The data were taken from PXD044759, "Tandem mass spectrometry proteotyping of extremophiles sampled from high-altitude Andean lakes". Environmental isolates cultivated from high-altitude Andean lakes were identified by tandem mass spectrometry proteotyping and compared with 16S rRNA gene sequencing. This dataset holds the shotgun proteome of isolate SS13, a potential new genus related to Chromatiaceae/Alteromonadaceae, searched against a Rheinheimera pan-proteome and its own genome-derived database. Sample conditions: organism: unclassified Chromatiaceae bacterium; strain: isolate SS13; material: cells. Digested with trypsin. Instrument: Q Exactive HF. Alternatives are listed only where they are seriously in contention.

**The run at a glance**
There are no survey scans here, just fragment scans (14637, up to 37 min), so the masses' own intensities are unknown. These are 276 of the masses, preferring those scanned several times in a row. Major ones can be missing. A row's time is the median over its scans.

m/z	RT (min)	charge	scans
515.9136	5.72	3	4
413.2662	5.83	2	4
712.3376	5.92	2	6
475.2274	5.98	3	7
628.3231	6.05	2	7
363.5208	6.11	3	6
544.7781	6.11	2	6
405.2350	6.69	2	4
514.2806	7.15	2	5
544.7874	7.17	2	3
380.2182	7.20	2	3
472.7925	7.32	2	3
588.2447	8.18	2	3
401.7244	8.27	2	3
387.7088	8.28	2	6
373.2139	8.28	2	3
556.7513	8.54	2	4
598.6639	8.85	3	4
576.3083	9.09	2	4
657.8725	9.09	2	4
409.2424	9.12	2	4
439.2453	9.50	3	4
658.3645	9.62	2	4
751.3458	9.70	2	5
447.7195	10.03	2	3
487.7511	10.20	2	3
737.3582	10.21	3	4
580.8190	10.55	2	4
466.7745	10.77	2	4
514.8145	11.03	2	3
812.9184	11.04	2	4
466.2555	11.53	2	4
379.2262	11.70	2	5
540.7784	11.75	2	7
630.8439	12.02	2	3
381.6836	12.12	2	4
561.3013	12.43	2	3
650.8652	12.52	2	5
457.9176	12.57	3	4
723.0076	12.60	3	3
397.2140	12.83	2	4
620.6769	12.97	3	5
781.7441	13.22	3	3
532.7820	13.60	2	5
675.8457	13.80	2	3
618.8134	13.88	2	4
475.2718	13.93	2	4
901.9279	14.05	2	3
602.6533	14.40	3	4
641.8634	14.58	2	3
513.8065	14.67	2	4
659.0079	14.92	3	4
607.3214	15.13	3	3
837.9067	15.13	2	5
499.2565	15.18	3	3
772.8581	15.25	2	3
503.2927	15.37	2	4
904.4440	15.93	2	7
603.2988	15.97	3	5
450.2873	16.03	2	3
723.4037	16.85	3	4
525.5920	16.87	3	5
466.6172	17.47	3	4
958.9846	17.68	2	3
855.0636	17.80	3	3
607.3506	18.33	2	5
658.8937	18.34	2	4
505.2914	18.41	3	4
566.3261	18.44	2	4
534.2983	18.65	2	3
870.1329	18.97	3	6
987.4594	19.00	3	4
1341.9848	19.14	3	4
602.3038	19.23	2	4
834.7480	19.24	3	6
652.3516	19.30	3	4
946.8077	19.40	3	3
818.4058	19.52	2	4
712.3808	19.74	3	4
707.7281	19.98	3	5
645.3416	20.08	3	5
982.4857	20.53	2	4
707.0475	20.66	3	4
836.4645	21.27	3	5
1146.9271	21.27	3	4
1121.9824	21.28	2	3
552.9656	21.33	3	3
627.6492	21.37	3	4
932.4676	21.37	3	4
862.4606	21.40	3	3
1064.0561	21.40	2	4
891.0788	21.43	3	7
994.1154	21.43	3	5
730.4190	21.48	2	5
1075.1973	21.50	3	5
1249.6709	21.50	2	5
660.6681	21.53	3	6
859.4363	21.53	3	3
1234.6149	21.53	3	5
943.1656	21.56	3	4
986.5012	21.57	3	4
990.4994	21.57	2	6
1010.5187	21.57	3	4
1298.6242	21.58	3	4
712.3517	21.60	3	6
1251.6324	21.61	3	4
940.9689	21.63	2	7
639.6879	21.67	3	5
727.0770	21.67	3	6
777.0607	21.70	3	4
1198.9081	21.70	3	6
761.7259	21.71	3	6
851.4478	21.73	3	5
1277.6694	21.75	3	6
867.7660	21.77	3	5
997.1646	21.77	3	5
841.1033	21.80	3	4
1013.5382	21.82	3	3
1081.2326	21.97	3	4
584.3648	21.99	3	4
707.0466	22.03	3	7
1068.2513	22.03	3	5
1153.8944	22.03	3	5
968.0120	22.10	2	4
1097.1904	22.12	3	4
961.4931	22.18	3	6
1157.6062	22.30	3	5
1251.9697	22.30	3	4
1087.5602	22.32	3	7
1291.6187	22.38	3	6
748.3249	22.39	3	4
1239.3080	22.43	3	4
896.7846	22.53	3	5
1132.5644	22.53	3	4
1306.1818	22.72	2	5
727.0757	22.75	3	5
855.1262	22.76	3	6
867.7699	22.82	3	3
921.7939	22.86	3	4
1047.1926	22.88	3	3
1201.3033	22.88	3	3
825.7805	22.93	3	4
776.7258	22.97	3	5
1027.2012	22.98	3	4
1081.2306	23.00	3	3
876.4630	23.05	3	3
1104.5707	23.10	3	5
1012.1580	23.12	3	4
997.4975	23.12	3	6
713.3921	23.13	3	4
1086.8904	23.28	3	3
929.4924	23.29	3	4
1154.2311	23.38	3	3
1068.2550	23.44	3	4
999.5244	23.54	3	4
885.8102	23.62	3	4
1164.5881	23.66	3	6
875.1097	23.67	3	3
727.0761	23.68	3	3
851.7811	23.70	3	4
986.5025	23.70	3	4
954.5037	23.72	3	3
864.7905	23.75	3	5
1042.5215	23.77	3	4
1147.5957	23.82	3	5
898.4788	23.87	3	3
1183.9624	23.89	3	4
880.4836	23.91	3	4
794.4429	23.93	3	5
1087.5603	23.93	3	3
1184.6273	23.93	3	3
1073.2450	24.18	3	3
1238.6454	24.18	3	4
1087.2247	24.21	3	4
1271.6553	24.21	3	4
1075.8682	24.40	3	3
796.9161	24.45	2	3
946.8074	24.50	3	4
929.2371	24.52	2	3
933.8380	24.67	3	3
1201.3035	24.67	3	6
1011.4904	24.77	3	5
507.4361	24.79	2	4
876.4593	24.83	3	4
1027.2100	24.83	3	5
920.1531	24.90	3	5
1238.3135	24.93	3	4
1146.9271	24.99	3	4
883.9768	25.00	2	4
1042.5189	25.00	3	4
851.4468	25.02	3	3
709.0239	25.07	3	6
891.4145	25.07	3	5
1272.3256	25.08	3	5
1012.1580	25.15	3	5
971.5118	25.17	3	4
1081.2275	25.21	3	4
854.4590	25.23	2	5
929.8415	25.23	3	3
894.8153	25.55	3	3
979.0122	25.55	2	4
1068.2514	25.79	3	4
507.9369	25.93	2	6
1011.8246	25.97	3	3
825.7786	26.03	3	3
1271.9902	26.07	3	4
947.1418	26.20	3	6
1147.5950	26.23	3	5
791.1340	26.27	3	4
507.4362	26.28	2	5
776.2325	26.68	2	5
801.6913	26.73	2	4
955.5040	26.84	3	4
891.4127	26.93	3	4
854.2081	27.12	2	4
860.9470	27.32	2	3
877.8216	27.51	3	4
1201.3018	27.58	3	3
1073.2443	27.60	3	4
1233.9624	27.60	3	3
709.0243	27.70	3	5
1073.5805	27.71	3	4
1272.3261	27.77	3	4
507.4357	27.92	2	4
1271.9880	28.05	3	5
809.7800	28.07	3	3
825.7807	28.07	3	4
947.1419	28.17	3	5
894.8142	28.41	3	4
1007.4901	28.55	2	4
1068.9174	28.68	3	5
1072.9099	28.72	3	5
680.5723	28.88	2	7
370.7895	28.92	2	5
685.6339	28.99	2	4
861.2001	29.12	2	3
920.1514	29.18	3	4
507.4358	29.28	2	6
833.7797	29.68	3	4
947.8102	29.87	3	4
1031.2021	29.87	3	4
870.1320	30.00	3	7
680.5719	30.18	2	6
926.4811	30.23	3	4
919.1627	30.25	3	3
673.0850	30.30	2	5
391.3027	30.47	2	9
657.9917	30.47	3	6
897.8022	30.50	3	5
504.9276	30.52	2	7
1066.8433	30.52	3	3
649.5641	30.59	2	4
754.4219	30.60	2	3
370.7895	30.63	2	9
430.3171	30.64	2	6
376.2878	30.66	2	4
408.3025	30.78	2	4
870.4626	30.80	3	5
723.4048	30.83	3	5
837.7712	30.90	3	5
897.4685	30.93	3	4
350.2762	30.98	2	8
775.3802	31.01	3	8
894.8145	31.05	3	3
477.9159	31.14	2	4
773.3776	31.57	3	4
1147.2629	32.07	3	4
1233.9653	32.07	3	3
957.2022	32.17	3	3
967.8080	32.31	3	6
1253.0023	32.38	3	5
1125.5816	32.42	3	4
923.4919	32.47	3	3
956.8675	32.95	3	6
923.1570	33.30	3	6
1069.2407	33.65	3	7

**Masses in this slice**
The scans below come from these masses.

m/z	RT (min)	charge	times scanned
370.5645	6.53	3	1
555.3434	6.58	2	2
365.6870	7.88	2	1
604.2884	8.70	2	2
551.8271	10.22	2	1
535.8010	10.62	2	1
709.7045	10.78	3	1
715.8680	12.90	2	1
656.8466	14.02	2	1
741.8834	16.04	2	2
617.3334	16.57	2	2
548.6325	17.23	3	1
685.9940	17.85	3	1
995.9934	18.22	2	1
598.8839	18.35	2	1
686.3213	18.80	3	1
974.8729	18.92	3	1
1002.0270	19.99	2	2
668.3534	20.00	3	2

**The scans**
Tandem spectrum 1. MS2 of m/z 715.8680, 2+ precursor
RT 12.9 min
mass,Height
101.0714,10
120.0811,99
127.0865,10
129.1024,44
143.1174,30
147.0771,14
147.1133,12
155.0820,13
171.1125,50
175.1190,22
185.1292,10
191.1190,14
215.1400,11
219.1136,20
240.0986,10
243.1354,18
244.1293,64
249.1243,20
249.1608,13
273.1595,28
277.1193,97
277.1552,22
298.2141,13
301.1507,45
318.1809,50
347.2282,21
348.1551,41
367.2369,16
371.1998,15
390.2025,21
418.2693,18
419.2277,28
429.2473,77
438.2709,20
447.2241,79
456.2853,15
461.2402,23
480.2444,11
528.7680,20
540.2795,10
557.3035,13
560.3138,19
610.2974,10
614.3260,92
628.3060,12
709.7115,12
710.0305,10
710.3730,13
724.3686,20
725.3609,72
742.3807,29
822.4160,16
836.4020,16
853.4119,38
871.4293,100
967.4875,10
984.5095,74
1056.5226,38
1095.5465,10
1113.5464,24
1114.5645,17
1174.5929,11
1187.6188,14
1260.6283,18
What it could be:
* VAFEIEQGQKGPQ	secure
Peak labels:
immonium Q: 101.07
immonium F: 120.08
int(GP-CO): 127.09
a2: 143.12
y1: 147.08
int(GP): 155.08
b2: 171.11
int(AF-CO): 191.12
int(EI-CO): 215.14
int(AF): 219.11
int(EI): 243.14
y2: 244.13
int(FE-CO): 249.12
int(FE): 277.12
y3: 301.15
b3: 318.18
int(AFE): 348.16
int(FEI): 390.20
a4: 419.23
y4: 429.25
b4: 447.22
int(AFEI): 461.24
y5-NH3: 540.28
y5: 557.30
b5: 560.31
y6: 614.33
y7-NH3: 725.36
y7: 742.38
y8-H2O: 853.41
y8: 871.43
y9-NH3: 967.49
y9: 984.51
y10-H2O: 1095.55
y10: 1113.55
b11: 1187.62
y11: 1260.63

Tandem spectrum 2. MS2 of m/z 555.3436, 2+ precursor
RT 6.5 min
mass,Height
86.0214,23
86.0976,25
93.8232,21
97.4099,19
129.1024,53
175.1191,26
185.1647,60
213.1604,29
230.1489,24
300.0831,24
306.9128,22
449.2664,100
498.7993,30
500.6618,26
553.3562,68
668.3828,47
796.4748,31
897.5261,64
What it could be:
* LVTKDHIKR	secure
Peak labels:
immonium L/I: 86.10
y1: 175.12
a2: 185.16
b2: 213.16
int(TK): 230.15
y7++: 449.27
y8++: 498.80
y4: 553.36
y5: 668.38
y6: 796.47
y7: 897.53

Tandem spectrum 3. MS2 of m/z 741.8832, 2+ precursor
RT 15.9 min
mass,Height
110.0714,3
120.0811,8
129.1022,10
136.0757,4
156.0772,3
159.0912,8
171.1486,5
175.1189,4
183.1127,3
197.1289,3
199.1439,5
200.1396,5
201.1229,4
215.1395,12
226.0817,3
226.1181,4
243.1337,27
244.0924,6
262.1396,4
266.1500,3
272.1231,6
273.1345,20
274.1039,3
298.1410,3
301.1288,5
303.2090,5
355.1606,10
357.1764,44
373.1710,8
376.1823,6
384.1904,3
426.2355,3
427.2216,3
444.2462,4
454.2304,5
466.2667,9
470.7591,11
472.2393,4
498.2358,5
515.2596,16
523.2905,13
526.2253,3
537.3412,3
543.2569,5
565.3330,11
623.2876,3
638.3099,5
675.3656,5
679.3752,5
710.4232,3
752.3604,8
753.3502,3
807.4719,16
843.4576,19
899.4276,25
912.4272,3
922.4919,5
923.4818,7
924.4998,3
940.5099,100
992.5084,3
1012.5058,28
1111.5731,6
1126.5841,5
What it could be:
* LENWPPASLVNKD	secure
Peak labels:
immonium W: 159.09
int(SL-H2O): 183.11
int(SL): 201.12
a2: 215.14
int(EN-H2O): 226.08
b2: 243.13
int(EN): 244.09
y2: 262.14
int(PPA): 266.15
int(NW-CO): 273.13
int(NW): 301.13
b3: 357.18
y3: 376.18
y9++: 470.76
a4: 515.26
b4-NH3: 526.23
b4: 543.26
int(PPASLV): 565.33
b5-NH3: 623.29
y6: 675.37
y8: 843.46
y9-H2O: 922.49
y9-NH3: 923.48
y9: 940.51
y10: 1126.58
Probably mixed in: VGDTVIFNDGYGVK/2 at m/z 742.37, with b3 272.12, b4 373.17, y4 466.27, b5 472.24, y5 523.29, y6 638.31, y7 752.36, y8 899.43, y9 1012.51, y10 1111.57

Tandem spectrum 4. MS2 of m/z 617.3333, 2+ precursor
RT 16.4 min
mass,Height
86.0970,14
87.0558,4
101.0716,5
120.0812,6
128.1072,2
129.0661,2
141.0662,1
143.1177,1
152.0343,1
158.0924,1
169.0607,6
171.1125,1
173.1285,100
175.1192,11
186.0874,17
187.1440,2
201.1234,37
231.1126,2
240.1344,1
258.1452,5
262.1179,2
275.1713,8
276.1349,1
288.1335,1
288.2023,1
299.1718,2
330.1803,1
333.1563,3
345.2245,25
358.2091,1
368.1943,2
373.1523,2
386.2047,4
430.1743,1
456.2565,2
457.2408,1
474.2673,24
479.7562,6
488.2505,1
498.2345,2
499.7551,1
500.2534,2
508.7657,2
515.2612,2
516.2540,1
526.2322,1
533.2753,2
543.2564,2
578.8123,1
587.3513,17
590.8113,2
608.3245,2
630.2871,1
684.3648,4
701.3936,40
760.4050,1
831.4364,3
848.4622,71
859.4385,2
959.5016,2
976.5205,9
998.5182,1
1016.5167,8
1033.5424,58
What it could be:
* SLGQFNLEGIR	secure
Peak labels:
immonium L/I: 86.10
immonium N: 87.06
immonium Q: 101.07
immonium F: 120.08
int(LG-CO): 143.12
y1-NH3: 158.09
int(LG): 171.11
a2: 173.13
y1: 175.12
int(GQ): 186.09
b2: 201.12
b3-H2O: 240.13
b3: 258.15
int(FN): 262.12
int(QF): 276.13
y2: 288.20
int(LGQ): 299.17
int(GQF): 333.16
y3: 345.22
a4: 358.21
b4-H2O: 368.19
b4: 386.20
y4-H2O: 456.26
y4-NH3: 457.24
y4: 474.27
y8-H2O++: 479.76
y9-NH3++: 508.77
b5-H2O: 515.26
b5: 533.28
y5: 587.35
p-H2O++: 608.32
b6-NH3: 630.29
y6-NH3: 684.36
y6: 701.39
b7: 760.41
y7-NH3: 831.44
y7: 848.46
y8-NH3: 959.50
y8: 976.52
y9-NH3: 1016.52
y9: 1033.54

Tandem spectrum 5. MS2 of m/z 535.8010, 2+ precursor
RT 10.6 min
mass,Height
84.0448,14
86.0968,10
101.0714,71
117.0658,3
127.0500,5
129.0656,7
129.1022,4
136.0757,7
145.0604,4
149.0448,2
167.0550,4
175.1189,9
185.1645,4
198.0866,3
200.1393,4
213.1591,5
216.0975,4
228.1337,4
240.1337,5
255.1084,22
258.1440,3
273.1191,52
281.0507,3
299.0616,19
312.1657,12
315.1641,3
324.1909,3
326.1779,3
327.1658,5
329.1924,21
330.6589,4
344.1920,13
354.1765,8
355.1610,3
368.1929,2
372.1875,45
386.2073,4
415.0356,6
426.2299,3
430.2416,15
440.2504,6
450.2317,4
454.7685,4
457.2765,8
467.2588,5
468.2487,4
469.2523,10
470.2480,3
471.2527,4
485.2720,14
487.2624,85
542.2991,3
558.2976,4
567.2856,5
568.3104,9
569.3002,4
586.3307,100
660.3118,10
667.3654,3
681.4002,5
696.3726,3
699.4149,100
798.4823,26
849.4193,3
What it could be:
* GSQVIVGTPGR	secure
Peak labels:
immonium Q-NH3: 84.04
immonium L/I: 86.10
immonium Q: 101.07
a2: 117.07
b2-H2O: 127.05
b2: 145.06
y1: 175.12
int(VI-CO): 185.16
int(SQ-H2O): 198.09
int(QV-CO): 200.14
int(VI): 213.16
int(SQ): 216.10
int(QV): 228.13
int(VGT-H2O): 240.13
b3-H2O: 255.11
int(VGT): 258.14
b3: 273.12
y3-NH3: 312.17
int(SQV): 315.16
y3: 329.19
a4: 344.19
b4-H2O: 354.18
b4-NH3: 355.16
b4: 372.19
y4: 430.24
y9-H2O++: 454.77
a5: 457.28
b5-H2O: 467.26
b5-NH3: 468.25
y5-H2O: 469.25
b5: 485.27
y5: 487.26
y6-NH3: 569.30
y6: 586.33
y7-H2O: 681.40
y7: 699.41
y8: 798.48

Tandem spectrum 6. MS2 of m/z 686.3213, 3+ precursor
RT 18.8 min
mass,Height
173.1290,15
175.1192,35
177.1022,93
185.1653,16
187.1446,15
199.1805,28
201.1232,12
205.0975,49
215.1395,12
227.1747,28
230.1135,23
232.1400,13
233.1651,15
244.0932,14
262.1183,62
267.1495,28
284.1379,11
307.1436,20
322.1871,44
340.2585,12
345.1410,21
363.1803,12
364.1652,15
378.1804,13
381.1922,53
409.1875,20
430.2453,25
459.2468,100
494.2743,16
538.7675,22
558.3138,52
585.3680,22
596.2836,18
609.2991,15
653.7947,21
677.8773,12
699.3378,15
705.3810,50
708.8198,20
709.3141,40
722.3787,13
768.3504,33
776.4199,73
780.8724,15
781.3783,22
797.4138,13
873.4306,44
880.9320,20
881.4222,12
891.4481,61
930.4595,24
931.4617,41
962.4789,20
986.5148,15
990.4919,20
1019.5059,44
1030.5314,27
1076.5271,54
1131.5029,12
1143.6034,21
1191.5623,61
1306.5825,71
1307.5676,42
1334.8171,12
What it could be:
* GFGFITQDN[Deamidated]GGADAFVHFR	secure
Peak labels:
y1: 175.12
a2: 177.10
int(IT-CO): 187.14
b2: 205.10
int(IT): 215.14
int(TQ): 230.11
int(QD): 244.09
b3: 262.12
y2: 322.19
int(TQD): 345.14
a4: 381.19
b4: 409.19
y3: 459.25
y10++: 538.77
y4: 558.31
y11++: 596.28
y12++: 653.79
y5: 705.38
y13-H2O++: 708.82
y13-NH3++: 709.31
y14++: 768.35
y6: 776.42
y7-H2O: 873.43
y7: 891.45
y8: 962.48
y9: 1019.51
y10: 1076.53
y11: 1191.56
y12: 1306.58

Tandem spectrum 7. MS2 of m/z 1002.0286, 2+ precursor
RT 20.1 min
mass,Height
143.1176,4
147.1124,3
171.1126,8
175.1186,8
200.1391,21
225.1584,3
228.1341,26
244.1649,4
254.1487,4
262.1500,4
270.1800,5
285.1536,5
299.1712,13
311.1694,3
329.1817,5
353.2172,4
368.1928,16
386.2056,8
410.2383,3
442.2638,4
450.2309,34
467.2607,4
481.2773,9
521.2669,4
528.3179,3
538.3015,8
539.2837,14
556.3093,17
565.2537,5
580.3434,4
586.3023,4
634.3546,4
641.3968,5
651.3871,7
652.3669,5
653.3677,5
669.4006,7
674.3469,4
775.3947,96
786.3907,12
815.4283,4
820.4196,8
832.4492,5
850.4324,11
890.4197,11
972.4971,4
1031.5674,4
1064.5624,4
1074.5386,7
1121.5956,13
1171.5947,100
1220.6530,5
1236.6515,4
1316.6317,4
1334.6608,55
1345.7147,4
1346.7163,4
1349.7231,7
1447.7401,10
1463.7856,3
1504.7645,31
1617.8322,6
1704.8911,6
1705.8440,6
What it could be:
* NIASLGIYPAIDPLDSTSR	secure
Peak labels:
int(LG-CO): 143.12
int(LG): 171.11
y1: 175.12
a2: 200.14
b2: 228.13
y2: 262.15
b3: 299.17
int(ASLG): 329.18
b4-H2O: 368.19
b4: 386.21
y4: 450.23
b5-H2O: 481.28
b6-H2O: 538.30
b6-NH3: 539.28
b6: 556.31
y5: 565.25
y11++: 586.30
a7: 641.40
b7-H2O: 651.39
b7-NH3: 652.37
b7: 669.40
y7: 775.39
b8-NH3: 815.43
b8: 832.45
y8: 890.42
y10: 1074.54
y11: 1171.59
y12-H2O: 1316.63
y12: 1334.66
y13: 1447.74
y14: 1504.76
y15: 1617.83
y16: 1704.89

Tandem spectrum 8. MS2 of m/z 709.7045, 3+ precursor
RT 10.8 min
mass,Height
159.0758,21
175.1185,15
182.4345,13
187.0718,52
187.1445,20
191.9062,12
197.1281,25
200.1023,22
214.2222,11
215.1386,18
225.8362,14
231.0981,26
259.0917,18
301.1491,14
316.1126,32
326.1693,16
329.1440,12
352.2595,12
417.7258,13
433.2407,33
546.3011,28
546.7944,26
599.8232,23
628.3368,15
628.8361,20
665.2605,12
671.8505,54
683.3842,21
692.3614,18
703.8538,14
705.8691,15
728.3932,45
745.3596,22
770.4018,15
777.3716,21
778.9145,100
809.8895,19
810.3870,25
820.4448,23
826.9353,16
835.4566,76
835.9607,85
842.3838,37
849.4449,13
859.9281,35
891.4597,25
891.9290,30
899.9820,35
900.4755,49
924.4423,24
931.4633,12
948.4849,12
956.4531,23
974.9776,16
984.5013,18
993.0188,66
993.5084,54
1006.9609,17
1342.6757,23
What it could be:
* AAGEELTLSGHIQHHLTNAK	secure
Peak labels:
int(GE-CO): 159.08
int(GE): 187.07
int(LT-CO): 187.14
int(LT-H2O): 197.13
b3: 200.10
int(LT): 215.14
int(EE-CO): 231.10
int(EE): 259.09
a4: 301.15
int(GEE): 316.11
b4: 329.14
y4: 433.24
y10++: 599.82
y11++: 628.34
y11++ 13C: 628.84
y12++: 671.85
y6: 683.38
y13++: 728.39
y14-NH3++: 770.40
y14++: 778.91
y7: 820.44
y15-NH3++: 826.94
y15++: 835.46
y15++ 13C: 835.96
y16-NH3++: 891.46
y16++: 899.98
y16++ 13C: 900.48
y8-NH3: 931.46
y8: 948.48
y18-NH3++: 984.50
y18++: 993.02
y12: 1342.68

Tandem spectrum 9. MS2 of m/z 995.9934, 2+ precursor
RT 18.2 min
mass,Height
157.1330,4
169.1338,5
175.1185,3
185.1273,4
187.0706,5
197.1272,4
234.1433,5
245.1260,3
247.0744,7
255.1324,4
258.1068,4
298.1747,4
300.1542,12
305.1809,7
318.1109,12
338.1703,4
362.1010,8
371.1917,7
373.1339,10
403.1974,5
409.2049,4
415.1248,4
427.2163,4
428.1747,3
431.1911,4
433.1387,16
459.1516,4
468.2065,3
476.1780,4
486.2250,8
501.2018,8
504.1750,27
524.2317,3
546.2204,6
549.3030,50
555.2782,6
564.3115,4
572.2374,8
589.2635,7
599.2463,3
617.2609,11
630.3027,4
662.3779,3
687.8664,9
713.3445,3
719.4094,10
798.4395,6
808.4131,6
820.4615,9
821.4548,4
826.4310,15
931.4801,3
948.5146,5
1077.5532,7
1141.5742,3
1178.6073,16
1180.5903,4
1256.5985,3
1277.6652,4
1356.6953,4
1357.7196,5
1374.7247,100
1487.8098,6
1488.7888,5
What it could be:
* ADMDALPVTEQTGLPFASK	secure
Peak labels:
int(AL-CO): 157.13
int(PV-CO): 169.13
int(AL): 185.13
b2: 187.07
int(PV): 197.13
y2: 234.14
int(PF): 245.13
int(DM): 247.07
int(EQ): 258.11
int(PVT): 298.17
int(DAL): 300.15
y3: 305.18
b3: 318.11
int(DMD): 362.10
int(PFAS): 403.20
b4-H2O: 415.12
int(PVTE): 427.22
b4: 433.14
a5: 476.18
b5: 504.18
y5: 549.30
int(PVTEQ): 555.28
a6: 589.26
b6-H2O: 599.25
b6: 617.26
y6: 662.38
y13++: 687.87
y7: 719.41
y8: 820.46
y9-NH3: 931.48
y9: 948.51
y10: 1077.55
y11: 1178.61
y12: 1277.67
y13-H2O: 1356.70
y13: 1374.72
y14: 1487.81

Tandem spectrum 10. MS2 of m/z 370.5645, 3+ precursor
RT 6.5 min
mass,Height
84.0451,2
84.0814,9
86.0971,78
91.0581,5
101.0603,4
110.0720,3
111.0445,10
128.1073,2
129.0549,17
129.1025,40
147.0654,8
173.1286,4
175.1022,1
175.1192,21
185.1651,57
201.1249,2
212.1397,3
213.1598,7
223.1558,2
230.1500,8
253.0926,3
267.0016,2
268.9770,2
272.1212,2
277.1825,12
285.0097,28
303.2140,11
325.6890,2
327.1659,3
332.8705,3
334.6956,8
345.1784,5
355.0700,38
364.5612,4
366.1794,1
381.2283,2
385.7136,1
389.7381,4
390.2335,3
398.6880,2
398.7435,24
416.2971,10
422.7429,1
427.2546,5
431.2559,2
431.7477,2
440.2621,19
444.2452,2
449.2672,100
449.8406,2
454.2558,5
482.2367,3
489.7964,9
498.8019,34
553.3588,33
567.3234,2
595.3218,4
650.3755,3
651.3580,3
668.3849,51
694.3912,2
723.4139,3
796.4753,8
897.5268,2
The same neutral mass as scan 2, in a different charge state and at about the same time. Shared peaks include scan 2's b2, y1, y4, y5, y6, y7, y7++ and y8++.
What it could be:
* LVTKDHIKR	secure
Peak labels:
immonium K-NH3: 84.08
immonium L/I: 86.10
immonium H: 110.07
int(VT-CO): 173.13
y1: 175.12
a2: 185.17
int(VT): 201.12
int(TK-H2O): 212.14
b2: 213.16
int(TK): 230.15
int(DH): 253.09
y4++: 277.18
y2: 303.21
y5-H2O++: 325.69
int(TKD-H2O): 327.17
y8+++: 332.87
y5++: 334.70
int(TKD): 345.18
p-H2O+++: 364.56
int(DHI): 366.18
y6-H2O++: 389.74
y6-NH3++: 390.23
y6++: 398.74
y3: 416.30
y7-H2O++: 440.26
int(VTKD): 444.25
y7++: 449.27
int(TKDH): 482.24
y8-H2O++: 489.80
y8++: 498.80
y4: 553.36
y5-H2O: 650.38
y5-NH3: 651.36
y5: 668.38
b6: 694.39
y6: 796.48
y7: 897.53

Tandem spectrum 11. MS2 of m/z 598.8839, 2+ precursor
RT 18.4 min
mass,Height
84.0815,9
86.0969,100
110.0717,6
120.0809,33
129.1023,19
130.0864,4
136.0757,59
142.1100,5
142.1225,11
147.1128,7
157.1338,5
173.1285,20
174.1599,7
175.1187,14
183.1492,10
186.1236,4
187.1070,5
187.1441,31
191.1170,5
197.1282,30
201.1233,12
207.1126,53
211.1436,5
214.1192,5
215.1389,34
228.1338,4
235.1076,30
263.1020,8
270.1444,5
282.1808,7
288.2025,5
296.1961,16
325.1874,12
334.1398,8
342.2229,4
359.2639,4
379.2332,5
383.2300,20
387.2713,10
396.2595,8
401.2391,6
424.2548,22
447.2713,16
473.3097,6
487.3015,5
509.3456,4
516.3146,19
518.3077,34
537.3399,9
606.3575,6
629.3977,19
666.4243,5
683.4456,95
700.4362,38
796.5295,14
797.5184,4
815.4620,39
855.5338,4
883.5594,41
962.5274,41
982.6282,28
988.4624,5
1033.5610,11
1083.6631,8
What it could be:
* ITVSIPLNVLK	secure
Peak labels:
immonium K-NH3: 84.08
immonium L/I: 86.10
y1-H2O: 129.10
y1-NH3: 130.09
y1: 147.11
int(TV-CO): 173.13
int(IP-CO): 183.15
int(NV-CO): 186.12
int(VS): 187.11
a2: 187.14
b2-H2O: 197.13
int(TV): 201.12
int(IP): 211.14
int(NV): 214.12
b2: 215.14
int(LN): 228.13
b3-H2O: 296.20
int(PLN): 325.19
y6++: 342.22
y3: 359.26
b4-H2O: 383.23
b4: 401.24
int(PLNV): 424.25
y4: 473.31
int(PLNVL): 537.34
y6-NH3: 666.42
y6: 683.45
y7: 796.53
y8: 883.56
y9: 982.63

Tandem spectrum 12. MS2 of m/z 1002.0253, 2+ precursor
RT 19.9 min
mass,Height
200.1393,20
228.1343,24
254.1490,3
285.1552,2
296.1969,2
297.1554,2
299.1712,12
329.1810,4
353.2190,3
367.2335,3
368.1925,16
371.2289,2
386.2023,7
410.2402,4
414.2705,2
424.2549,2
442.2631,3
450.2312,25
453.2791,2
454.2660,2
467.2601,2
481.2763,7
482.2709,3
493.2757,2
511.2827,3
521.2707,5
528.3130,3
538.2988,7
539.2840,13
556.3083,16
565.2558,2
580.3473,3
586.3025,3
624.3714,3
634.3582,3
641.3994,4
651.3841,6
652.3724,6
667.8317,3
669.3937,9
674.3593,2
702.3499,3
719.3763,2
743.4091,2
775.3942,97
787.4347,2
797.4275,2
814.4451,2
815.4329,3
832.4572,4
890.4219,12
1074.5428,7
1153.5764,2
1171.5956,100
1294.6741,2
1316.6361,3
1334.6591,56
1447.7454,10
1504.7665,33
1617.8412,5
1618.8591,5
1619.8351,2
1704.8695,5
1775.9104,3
The same precursor as scan 7 and at about the same time. Shared peaks include scan 7's y10, y11, y11++, y12, y13, y14, y15 and y16.
What it could be:
* NIASLGIYPAIDPLDSTSR	secure
Peak labels:
a2: 200.14
b2: 228.13
b3: 299.17
int(ASLG): 329.18
b4-H2O: 368.19
int(SLGI): 371.23
b4: 386.20
y4: 450.23
b5-H2O: 481.28
a6: 528.31
b6-H2O: 538.30
b6-NH3: 539.28
b6: 556.31
y5: 565.26
y11++: 586.30
a7: 641.40
b7-H2O: 651.38
b7-NH3: 652.37
y12++: 667.83
b7: 669.39
y7: 775.39
b8-H2O: 814.45
b8-NH3: 815.43
b8: 832.46
y8: 890.42
y10: 1074.54
y11-H2O: 1153.58
y11: 1171.60
y12: 1334.66
y13: 1447.75
y14: 1504.77
y15: 1617.84
y16: 1704.87
y17: 1775.91

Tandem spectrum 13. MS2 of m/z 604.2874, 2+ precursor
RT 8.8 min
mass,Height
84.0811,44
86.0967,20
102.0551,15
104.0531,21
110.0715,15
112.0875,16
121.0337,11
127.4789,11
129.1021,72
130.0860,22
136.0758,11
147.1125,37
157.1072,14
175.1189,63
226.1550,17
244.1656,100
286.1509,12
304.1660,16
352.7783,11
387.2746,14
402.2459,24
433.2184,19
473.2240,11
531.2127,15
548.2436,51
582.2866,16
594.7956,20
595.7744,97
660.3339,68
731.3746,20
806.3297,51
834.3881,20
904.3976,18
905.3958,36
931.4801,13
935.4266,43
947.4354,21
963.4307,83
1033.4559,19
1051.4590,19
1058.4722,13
What it could be:
* RFEDEEVQR	secure
Peak labels:
immonium E: 102.06
immonium R-NH3: 112.09
y1-H2O: 157.11
y1: 175.12
y2-NH3: 286.15
y3: 402.25
b3: 433.22
b4-NH3: 531.21
b4: 548.24
p-NH3++: 595.77
y5: 660.33
b6: 806.33
y7: 904.40
b7: 905.40
b8: 1033.46
y8: 1051.46

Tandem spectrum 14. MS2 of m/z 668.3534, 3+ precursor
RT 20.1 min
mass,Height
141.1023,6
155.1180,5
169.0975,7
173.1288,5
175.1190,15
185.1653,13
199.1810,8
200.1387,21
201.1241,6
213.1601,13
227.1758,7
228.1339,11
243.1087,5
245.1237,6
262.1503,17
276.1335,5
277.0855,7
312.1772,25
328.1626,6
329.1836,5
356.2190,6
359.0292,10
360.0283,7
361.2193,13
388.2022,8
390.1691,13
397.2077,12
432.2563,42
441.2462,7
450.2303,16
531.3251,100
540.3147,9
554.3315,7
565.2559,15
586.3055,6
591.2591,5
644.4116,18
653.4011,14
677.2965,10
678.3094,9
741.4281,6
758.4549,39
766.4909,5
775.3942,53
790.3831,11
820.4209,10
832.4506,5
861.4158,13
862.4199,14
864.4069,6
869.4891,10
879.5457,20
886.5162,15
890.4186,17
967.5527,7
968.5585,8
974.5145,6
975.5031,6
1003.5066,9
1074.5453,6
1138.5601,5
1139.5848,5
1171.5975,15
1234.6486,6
Same neutral mass as scan 12, at another charge and at about the same time. Shared peaks include scan 12's b8, y4, y5, y7, y8, y10, y11 and y11++.
What it could be:
* NIASLGIYPAIDPLDSTSR	secure
Peak labels:
y1: 175.12
a2: 200.14
b2: 228.13
y2-NH3: 245.12
y2: 262.15
int(ASLG): 329.18
y7++: 388.20
int(PAID): 397.21
y4: 450.23
y5: 565.26
y11++: 586.31
y7: 775.39
b8: 832.45
y8: 890.42
y9: 1003.51
y10: 1074.55
y11: 1171.60

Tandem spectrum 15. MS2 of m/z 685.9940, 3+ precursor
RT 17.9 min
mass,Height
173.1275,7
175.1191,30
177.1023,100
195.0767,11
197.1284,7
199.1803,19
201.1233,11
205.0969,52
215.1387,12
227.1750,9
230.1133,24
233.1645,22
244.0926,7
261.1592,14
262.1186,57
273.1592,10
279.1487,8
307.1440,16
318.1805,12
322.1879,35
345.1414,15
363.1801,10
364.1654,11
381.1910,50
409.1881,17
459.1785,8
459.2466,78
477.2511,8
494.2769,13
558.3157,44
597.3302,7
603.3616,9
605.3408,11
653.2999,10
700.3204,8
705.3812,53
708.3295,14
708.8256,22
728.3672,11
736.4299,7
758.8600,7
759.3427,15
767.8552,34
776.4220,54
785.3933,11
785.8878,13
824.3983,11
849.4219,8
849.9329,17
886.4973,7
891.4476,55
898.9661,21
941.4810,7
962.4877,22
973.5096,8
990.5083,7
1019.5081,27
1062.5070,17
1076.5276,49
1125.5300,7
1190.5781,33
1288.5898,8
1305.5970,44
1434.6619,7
Against scan 6, the neutral mass is about 0.98 Da lighter. Recurring here: scan 6's y3, y4, y5, y6, y7, y8, y9 and y10. Shifted by that mass, divided by the ion's charge: scan 6's y11 to 1190.58, y12 to 1305.60, y12++ to 653.30, y14++ to 767.86.
What it could be:
* GFGFITQDNGGADAFVHFR	secure
Peak labels:
y1: 175.12
a2: 177.10
int(IT-H2O): 197.13
b2: 205.10
int(IT): 215.14
int(TQ): 230.11
int(FI-CO): 233.16
int(QD): 244.09
int(FI): 261.16
b3: 262.12
int(GFI): 318.18
y2: 322.19
int(TQD): 345.14
a4: 381.19
b4: 409.19
y3: 459.25
y4: 558.32
y12++: 653.30
y5: 705.38
y13-H2O++: 708.33
y13-NH3++: 708.83
y14-NH3++: 759.34
y14++: 767.86
y6: 776.42
y15++: 824.40
y7: 891.45
y8: 962.49
y9: 1019.51
y10: 1076.53
y11: 1190.58
y12: 1305.60

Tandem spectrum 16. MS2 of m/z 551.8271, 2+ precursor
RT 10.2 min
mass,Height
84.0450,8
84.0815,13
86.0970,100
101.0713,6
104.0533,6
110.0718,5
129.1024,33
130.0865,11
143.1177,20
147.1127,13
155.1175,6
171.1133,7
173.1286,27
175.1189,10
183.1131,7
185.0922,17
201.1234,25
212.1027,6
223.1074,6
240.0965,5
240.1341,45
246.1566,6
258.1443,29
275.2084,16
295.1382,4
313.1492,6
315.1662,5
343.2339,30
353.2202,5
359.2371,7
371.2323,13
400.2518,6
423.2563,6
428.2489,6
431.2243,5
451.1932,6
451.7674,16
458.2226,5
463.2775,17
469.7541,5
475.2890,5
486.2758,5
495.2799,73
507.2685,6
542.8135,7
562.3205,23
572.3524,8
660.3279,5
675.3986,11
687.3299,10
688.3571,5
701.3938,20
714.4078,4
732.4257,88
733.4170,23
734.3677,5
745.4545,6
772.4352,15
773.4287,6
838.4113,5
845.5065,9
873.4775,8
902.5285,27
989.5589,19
What it could be:
* LSGIGLSAEKK	secure
Peak labels:
immonium E-H2O: 84.05
immonium K-NH3: 84.08
immonium L/I: 86.10
y1-H2O: 129.10
y1-NH3: 130.09
int(GI-CO): 143.12
y1: 147.11
int(GI): 171.11
a2: 173.13
b2-H2O: 183.11
b2: 201.12
b3-H2O: 240.13
b3: 258.14
y2: 275.21
int(SGIG): 315.17
a4: 343.23
b4-H2O: 353.22
b4: 371.23
a5: 400.25
y8++: 423.26
b5: 428.25
y9++: 451.77
y4: 475.29
y10-H2O++: 486.28
y10++: 495.28
p-H2O++: 542.81
y5: 562.32
y6: 675.40
y7-H2O: 714.41
y7: 732.43
y8: 845.51
y9: 902.53
y10: 989.56

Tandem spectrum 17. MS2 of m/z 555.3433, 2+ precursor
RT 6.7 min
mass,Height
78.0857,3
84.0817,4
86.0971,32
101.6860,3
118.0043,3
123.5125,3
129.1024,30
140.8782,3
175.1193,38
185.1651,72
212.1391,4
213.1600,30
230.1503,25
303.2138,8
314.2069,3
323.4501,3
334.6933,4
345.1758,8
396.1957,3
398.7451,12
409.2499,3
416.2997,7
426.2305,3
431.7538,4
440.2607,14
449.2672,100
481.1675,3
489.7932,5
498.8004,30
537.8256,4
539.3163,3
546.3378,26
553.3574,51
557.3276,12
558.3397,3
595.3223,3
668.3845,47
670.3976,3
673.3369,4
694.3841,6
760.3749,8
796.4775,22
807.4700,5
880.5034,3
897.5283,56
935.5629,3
Same neutral mass as scan 10, at another charge and at about the same time. Recurring here: scan 10's y4, y5, y5++, y6, y6++, y7, y7++ and y8++.
What it could be:
* LVTKDHIKR	secure
Peak labels:
immonium K-NH3: 84.08
immonium L/I: 86.10
y1: 175.12
a2: 185.17
int(TK-H2O): 212.14
b2: 213.16
int(TK): 230.15
y2: 303.21
b3: 314.21
y5++: 334.69
int(TKD): 345.18
y6++: 398.75
y3: 416.30
y7-H2O++: 440.26
y7++: 449.27
y8-H2O++: 489.79
y8++: 498.80
b5-H2O: 539.32
p-H2O++: 546.34
y4: 553.36
b5: 557.33
y5: 668.38
b6: 694.38
y6: 796.48
b7: 807.47
y7-NH3: 880.50
y7: 897.53
b8: 935.56

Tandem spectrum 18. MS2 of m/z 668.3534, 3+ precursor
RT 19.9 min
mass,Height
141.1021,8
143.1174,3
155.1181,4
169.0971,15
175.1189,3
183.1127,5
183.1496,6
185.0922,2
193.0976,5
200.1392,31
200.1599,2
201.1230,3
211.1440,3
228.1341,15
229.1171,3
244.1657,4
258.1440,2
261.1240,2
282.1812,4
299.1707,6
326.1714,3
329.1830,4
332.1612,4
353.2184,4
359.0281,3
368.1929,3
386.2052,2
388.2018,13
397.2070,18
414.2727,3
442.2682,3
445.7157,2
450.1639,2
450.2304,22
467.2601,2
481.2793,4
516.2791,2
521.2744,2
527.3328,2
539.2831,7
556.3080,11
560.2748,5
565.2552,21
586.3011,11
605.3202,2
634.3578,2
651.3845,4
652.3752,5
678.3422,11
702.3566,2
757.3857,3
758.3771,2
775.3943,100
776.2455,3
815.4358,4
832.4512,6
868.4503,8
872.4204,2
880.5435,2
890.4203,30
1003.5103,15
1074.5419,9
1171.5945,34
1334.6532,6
The same precursor as scan 14 and at about the same time. Recurring here: that scan's y5, y7, y7++, y8, y9, y10, y11 and y11++.
What it could be:
* NIASLGIYPAIDPLDSTSR	secure
Peak labels:
int(PA-CO): 141.10
int(PA): 169.10
y1: 175.12
int(SL-H2O): 183.11
int(PL-CO): 183.15
a2: 200.14
int(SL): 201.12
int(PL): 211.14
b2: 228.13
int(ID): 229.12
int(SLG): 258.14
int(YP): 261.12
int(PAI): 282.18
b3: 299.17
int(IDP): 326.17
int(ASLG): 329.18
int(YPA): 332.16
b4-H2O: 368.19
b4: 386.21
y7++: 388.20
int(PAID): 397.21
y8++: 445.72
y4: 450.23
b5-H2O: 481.28
b6-NH3: 539.28
b6: 556.31
y5: 565.26
y11++: 586.30
b7-H2O: 651.38
y6: 678.34
y7-H2O: 757.39
y7: 775.39
b8-NH3: 815.44
b8: 832.45
y8: 890.42
y9: 1003.51
y10: 1074.54
y11: 1171.59
y12: 1334.65

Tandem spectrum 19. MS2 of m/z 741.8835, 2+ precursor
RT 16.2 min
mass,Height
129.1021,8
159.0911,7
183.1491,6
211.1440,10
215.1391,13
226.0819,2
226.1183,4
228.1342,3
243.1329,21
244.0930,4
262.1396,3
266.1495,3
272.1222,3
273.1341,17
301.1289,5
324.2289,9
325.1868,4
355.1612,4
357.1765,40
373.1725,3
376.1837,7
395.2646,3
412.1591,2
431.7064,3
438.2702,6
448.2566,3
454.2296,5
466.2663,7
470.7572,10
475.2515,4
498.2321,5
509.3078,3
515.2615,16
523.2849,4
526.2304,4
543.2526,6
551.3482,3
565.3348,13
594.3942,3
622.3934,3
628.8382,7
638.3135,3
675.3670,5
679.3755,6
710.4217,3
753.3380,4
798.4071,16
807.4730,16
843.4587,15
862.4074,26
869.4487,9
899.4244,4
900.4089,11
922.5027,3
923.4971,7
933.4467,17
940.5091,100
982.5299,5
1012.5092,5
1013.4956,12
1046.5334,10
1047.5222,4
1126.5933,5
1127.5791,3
The same precursor as scan 3 and at about the same time. The peaks in common include that scan's b4, y2, y3, y6, y8, y9, y9++ and y10.
What it could be:
* LENWPPASLVNKD	secure
Peak labels:
immonium W: 159.09
a2: 215.14
int(EN-H2O): 226.08
b2: 243.13
int(EN): 244.09
y2: 262.14
int(PPA): 266.15
int(NW-CO): 273.13
int(NW): 301.13
b3: 357.18
y3: 376.18
y9++: 470.76
y4: 475.25
a4: 515.26
b4-NH3: 526.23
b4: 543.25
int(PPASLV): 565.33
y6: 675.37
y8: 843.46
y9-H2O: 922.50
y9-NH3: 923.50
y9: 940.51
y10: 1126.59
Probably mixed in: VGDTVIFNDGYGVK/2 at m/z 742.37, with b3 272.12, b4 373.17, y4 466.27, y5 523.28, y6 638.31, y8 899.42, y9 1012.51

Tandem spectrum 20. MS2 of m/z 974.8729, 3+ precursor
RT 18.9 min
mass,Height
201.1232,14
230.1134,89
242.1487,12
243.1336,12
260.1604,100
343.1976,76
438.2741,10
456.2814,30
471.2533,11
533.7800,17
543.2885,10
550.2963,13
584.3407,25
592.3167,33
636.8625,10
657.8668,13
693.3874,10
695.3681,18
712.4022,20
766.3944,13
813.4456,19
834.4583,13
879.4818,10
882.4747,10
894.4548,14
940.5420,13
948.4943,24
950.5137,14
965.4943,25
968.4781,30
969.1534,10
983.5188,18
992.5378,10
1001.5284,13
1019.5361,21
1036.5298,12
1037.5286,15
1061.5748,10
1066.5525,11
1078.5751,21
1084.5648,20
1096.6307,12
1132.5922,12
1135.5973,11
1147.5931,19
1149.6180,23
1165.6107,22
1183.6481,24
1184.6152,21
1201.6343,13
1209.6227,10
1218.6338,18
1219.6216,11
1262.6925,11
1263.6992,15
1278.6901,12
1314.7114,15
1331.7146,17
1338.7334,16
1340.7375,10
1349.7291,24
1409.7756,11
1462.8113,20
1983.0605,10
What it could be:
* TQILQQTSTTVLAQANQRPQAALSLLQ	secure
Peak labels:
int(TV): 201.12
b2: 230.11
y2-H2O: 242.15
y2-NH3: 243.13
y2: 260.16
b3: 343.20
b4-H2O: 438.27
b4: 456.28
int(LQQT): 471.25
b5: 584.34
b6-NH3: 695.37
b6: 712.40
b7: 813.45
b8-H2O: 882.47
y9: 940.54
b9-H2O: 983.52
b9: 1001.53
b10-H2O: 1084.56
y10: 1096.63
b11-H2O: 1183.65
b11-NH3: 1184.62
b11: 1201.63
b12: 1314.71
y12: 1338.73
y13: 1409.78
b18: 1983.06

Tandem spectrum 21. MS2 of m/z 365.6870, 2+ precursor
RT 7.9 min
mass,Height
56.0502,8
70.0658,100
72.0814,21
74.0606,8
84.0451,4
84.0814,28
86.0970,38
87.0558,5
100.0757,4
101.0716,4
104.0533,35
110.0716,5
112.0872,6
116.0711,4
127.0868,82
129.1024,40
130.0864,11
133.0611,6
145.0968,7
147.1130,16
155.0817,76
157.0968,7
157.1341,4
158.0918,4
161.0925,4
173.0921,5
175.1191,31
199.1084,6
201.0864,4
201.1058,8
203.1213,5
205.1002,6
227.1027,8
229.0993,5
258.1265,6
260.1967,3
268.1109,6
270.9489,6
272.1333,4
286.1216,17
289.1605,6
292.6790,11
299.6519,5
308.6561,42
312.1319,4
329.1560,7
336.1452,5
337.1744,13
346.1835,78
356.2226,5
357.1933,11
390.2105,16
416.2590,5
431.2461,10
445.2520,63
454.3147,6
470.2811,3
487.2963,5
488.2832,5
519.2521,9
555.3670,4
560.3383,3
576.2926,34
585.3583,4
What it could be:
* GPMVGNR	secure
Peak labels:
immonium P: 70.07
immonium V: 72.08
immonium N: 87.06
immonium M: 104.05
immonium R-NH3: 112.09
a2: 127.09
int(VG-CO): 129.10
b2: 155.08
int(VG): 157.10
y1-NH3: 158.09
y1: 175.12
int(PM-CO): 201.11
int(PM): 229.10
a3: 258.13
b3-H2O: 268.11
y2-NH3: 272.13
b3: 286.12
y2: 289.16
y3-NH3: 329.16
y6++: 337.17
y3: 346.18
y4: 445.25
y5: 576.29

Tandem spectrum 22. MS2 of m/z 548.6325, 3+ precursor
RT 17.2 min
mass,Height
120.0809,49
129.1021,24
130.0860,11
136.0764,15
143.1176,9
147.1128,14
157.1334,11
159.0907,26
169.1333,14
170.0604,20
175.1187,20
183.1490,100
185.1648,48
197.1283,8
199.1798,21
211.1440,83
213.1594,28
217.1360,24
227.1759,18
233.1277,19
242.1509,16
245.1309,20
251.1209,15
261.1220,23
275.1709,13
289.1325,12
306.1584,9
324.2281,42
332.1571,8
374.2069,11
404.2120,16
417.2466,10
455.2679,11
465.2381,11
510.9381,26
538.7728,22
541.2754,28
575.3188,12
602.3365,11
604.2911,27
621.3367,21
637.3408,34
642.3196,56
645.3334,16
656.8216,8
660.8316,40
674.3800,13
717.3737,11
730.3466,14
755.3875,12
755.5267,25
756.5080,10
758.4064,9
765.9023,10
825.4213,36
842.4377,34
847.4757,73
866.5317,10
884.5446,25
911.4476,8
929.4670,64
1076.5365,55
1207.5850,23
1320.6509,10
What it could be:
* IPILMFSSLTHEGAK	secure
Peak labels:
immonium F: 120.08
y1-H2O: 129.10
y1-NH3: 130.09
y1: 147.11
a2: 183.15
int(IL-CO): 199.18
b2: 211.14
int(LM-CO): 217.14
int(IL): 227.18
int(LM): 245.13
y3: 275.17
b3: 324.23
y4: 404.21
int(PILM): 455.27
y9++: 465.24
y14+++: 510.94
y10++: 538.77
y5: 541.28
int(PILMF): 602.34
y11++: 604.29
y6: 642.32
y12++: 660.83
y13++: 717.37
y14++: 765.90
y8: 842.44
y9: 929.47
y10: 1076.54
y11: 1207.59
y12: 1320.65

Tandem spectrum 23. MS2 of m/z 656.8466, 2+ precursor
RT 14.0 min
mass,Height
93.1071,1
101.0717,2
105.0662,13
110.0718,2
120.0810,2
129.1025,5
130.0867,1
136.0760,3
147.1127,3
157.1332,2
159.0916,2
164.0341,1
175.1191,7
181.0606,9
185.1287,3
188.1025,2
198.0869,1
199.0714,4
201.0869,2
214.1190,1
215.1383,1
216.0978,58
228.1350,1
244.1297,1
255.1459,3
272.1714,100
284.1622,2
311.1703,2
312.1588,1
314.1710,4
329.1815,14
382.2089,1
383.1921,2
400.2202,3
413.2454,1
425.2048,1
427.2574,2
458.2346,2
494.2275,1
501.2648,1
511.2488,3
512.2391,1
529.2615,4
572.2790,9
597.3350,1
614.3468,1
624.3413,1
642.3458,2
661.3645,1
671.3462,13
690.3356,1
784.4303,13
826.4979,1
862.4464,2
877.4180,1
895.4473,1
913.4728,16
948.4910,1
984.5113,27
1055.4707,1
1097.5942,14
What it could be:
* SQIAELVNADPR	secure
Peak labels:
immonium Q: 101.07
int(IA-CO): 157.13
y1: 175.12
int(IA): 185.13
a2: 188.10
b2-H2O: 198.09
b2-NH3: 199.07
int(AE): 201.09
int(VN): 214.12
b2: 216.10
y2-NH3: 255.15
y2: 272.17
b3-H2O: 311.17
b3-NH3: 312.16
int(IAE): 314.17
b3: 329.18
b4-H2O: 382.21
b4-NH3: 383.19
b4: 400.22
int(IAEL): 427.26
y4: 458.23
a5: 501.26
b5-H2O: 511.25
b5-NH3: 512.24
b5: 529.26
y5: 572.28
a6: 614.35
b6-H2O: 624.34
b6: 642.35
y6: 671.35
y7: 784.43
y8: 913.47
y9: 984.51
y10: 1097.59

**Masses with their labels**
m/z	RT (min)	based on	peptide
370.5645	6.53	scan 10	LVTKDHIKR
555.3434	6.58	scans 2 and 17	LVTKDHIKR
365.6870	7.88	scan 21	GPMVGNR
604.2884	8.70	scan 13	RFEDEEVQR
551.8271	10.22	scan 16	LSGIGLSAEKK
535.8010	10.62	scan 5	GSQVIVGTPGR
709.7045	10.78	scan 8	AAGEELTLSGHIQHHLTNAK
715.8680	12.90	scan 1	VAFEIEQGQKGPQ
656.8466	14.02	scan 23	SQIAELVNADPR
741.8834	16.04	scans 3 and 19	LENWPPASLVNKD
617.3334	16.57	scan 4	SLGQFNLEGIR
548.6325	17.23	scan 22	IPILMFSSLTHEGAK
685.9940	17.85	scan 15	GFGFITQDNGGADAFVHFR
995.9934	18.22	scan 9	ADMDALPVTEQTGLPFASK
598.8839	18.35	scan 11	ITVSIPLNVLK
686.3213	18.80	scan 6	GFGFITQDN[Deamidated]GGADAFVHFR
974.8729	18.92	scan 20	TQILQQTSTTVLAQANQRPQAALSLLQ
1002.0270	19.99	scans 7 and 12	NIASLGIYPAIDPLDSTSR
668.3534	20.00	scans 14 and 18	NIASLGIYPAIDPLDSTSR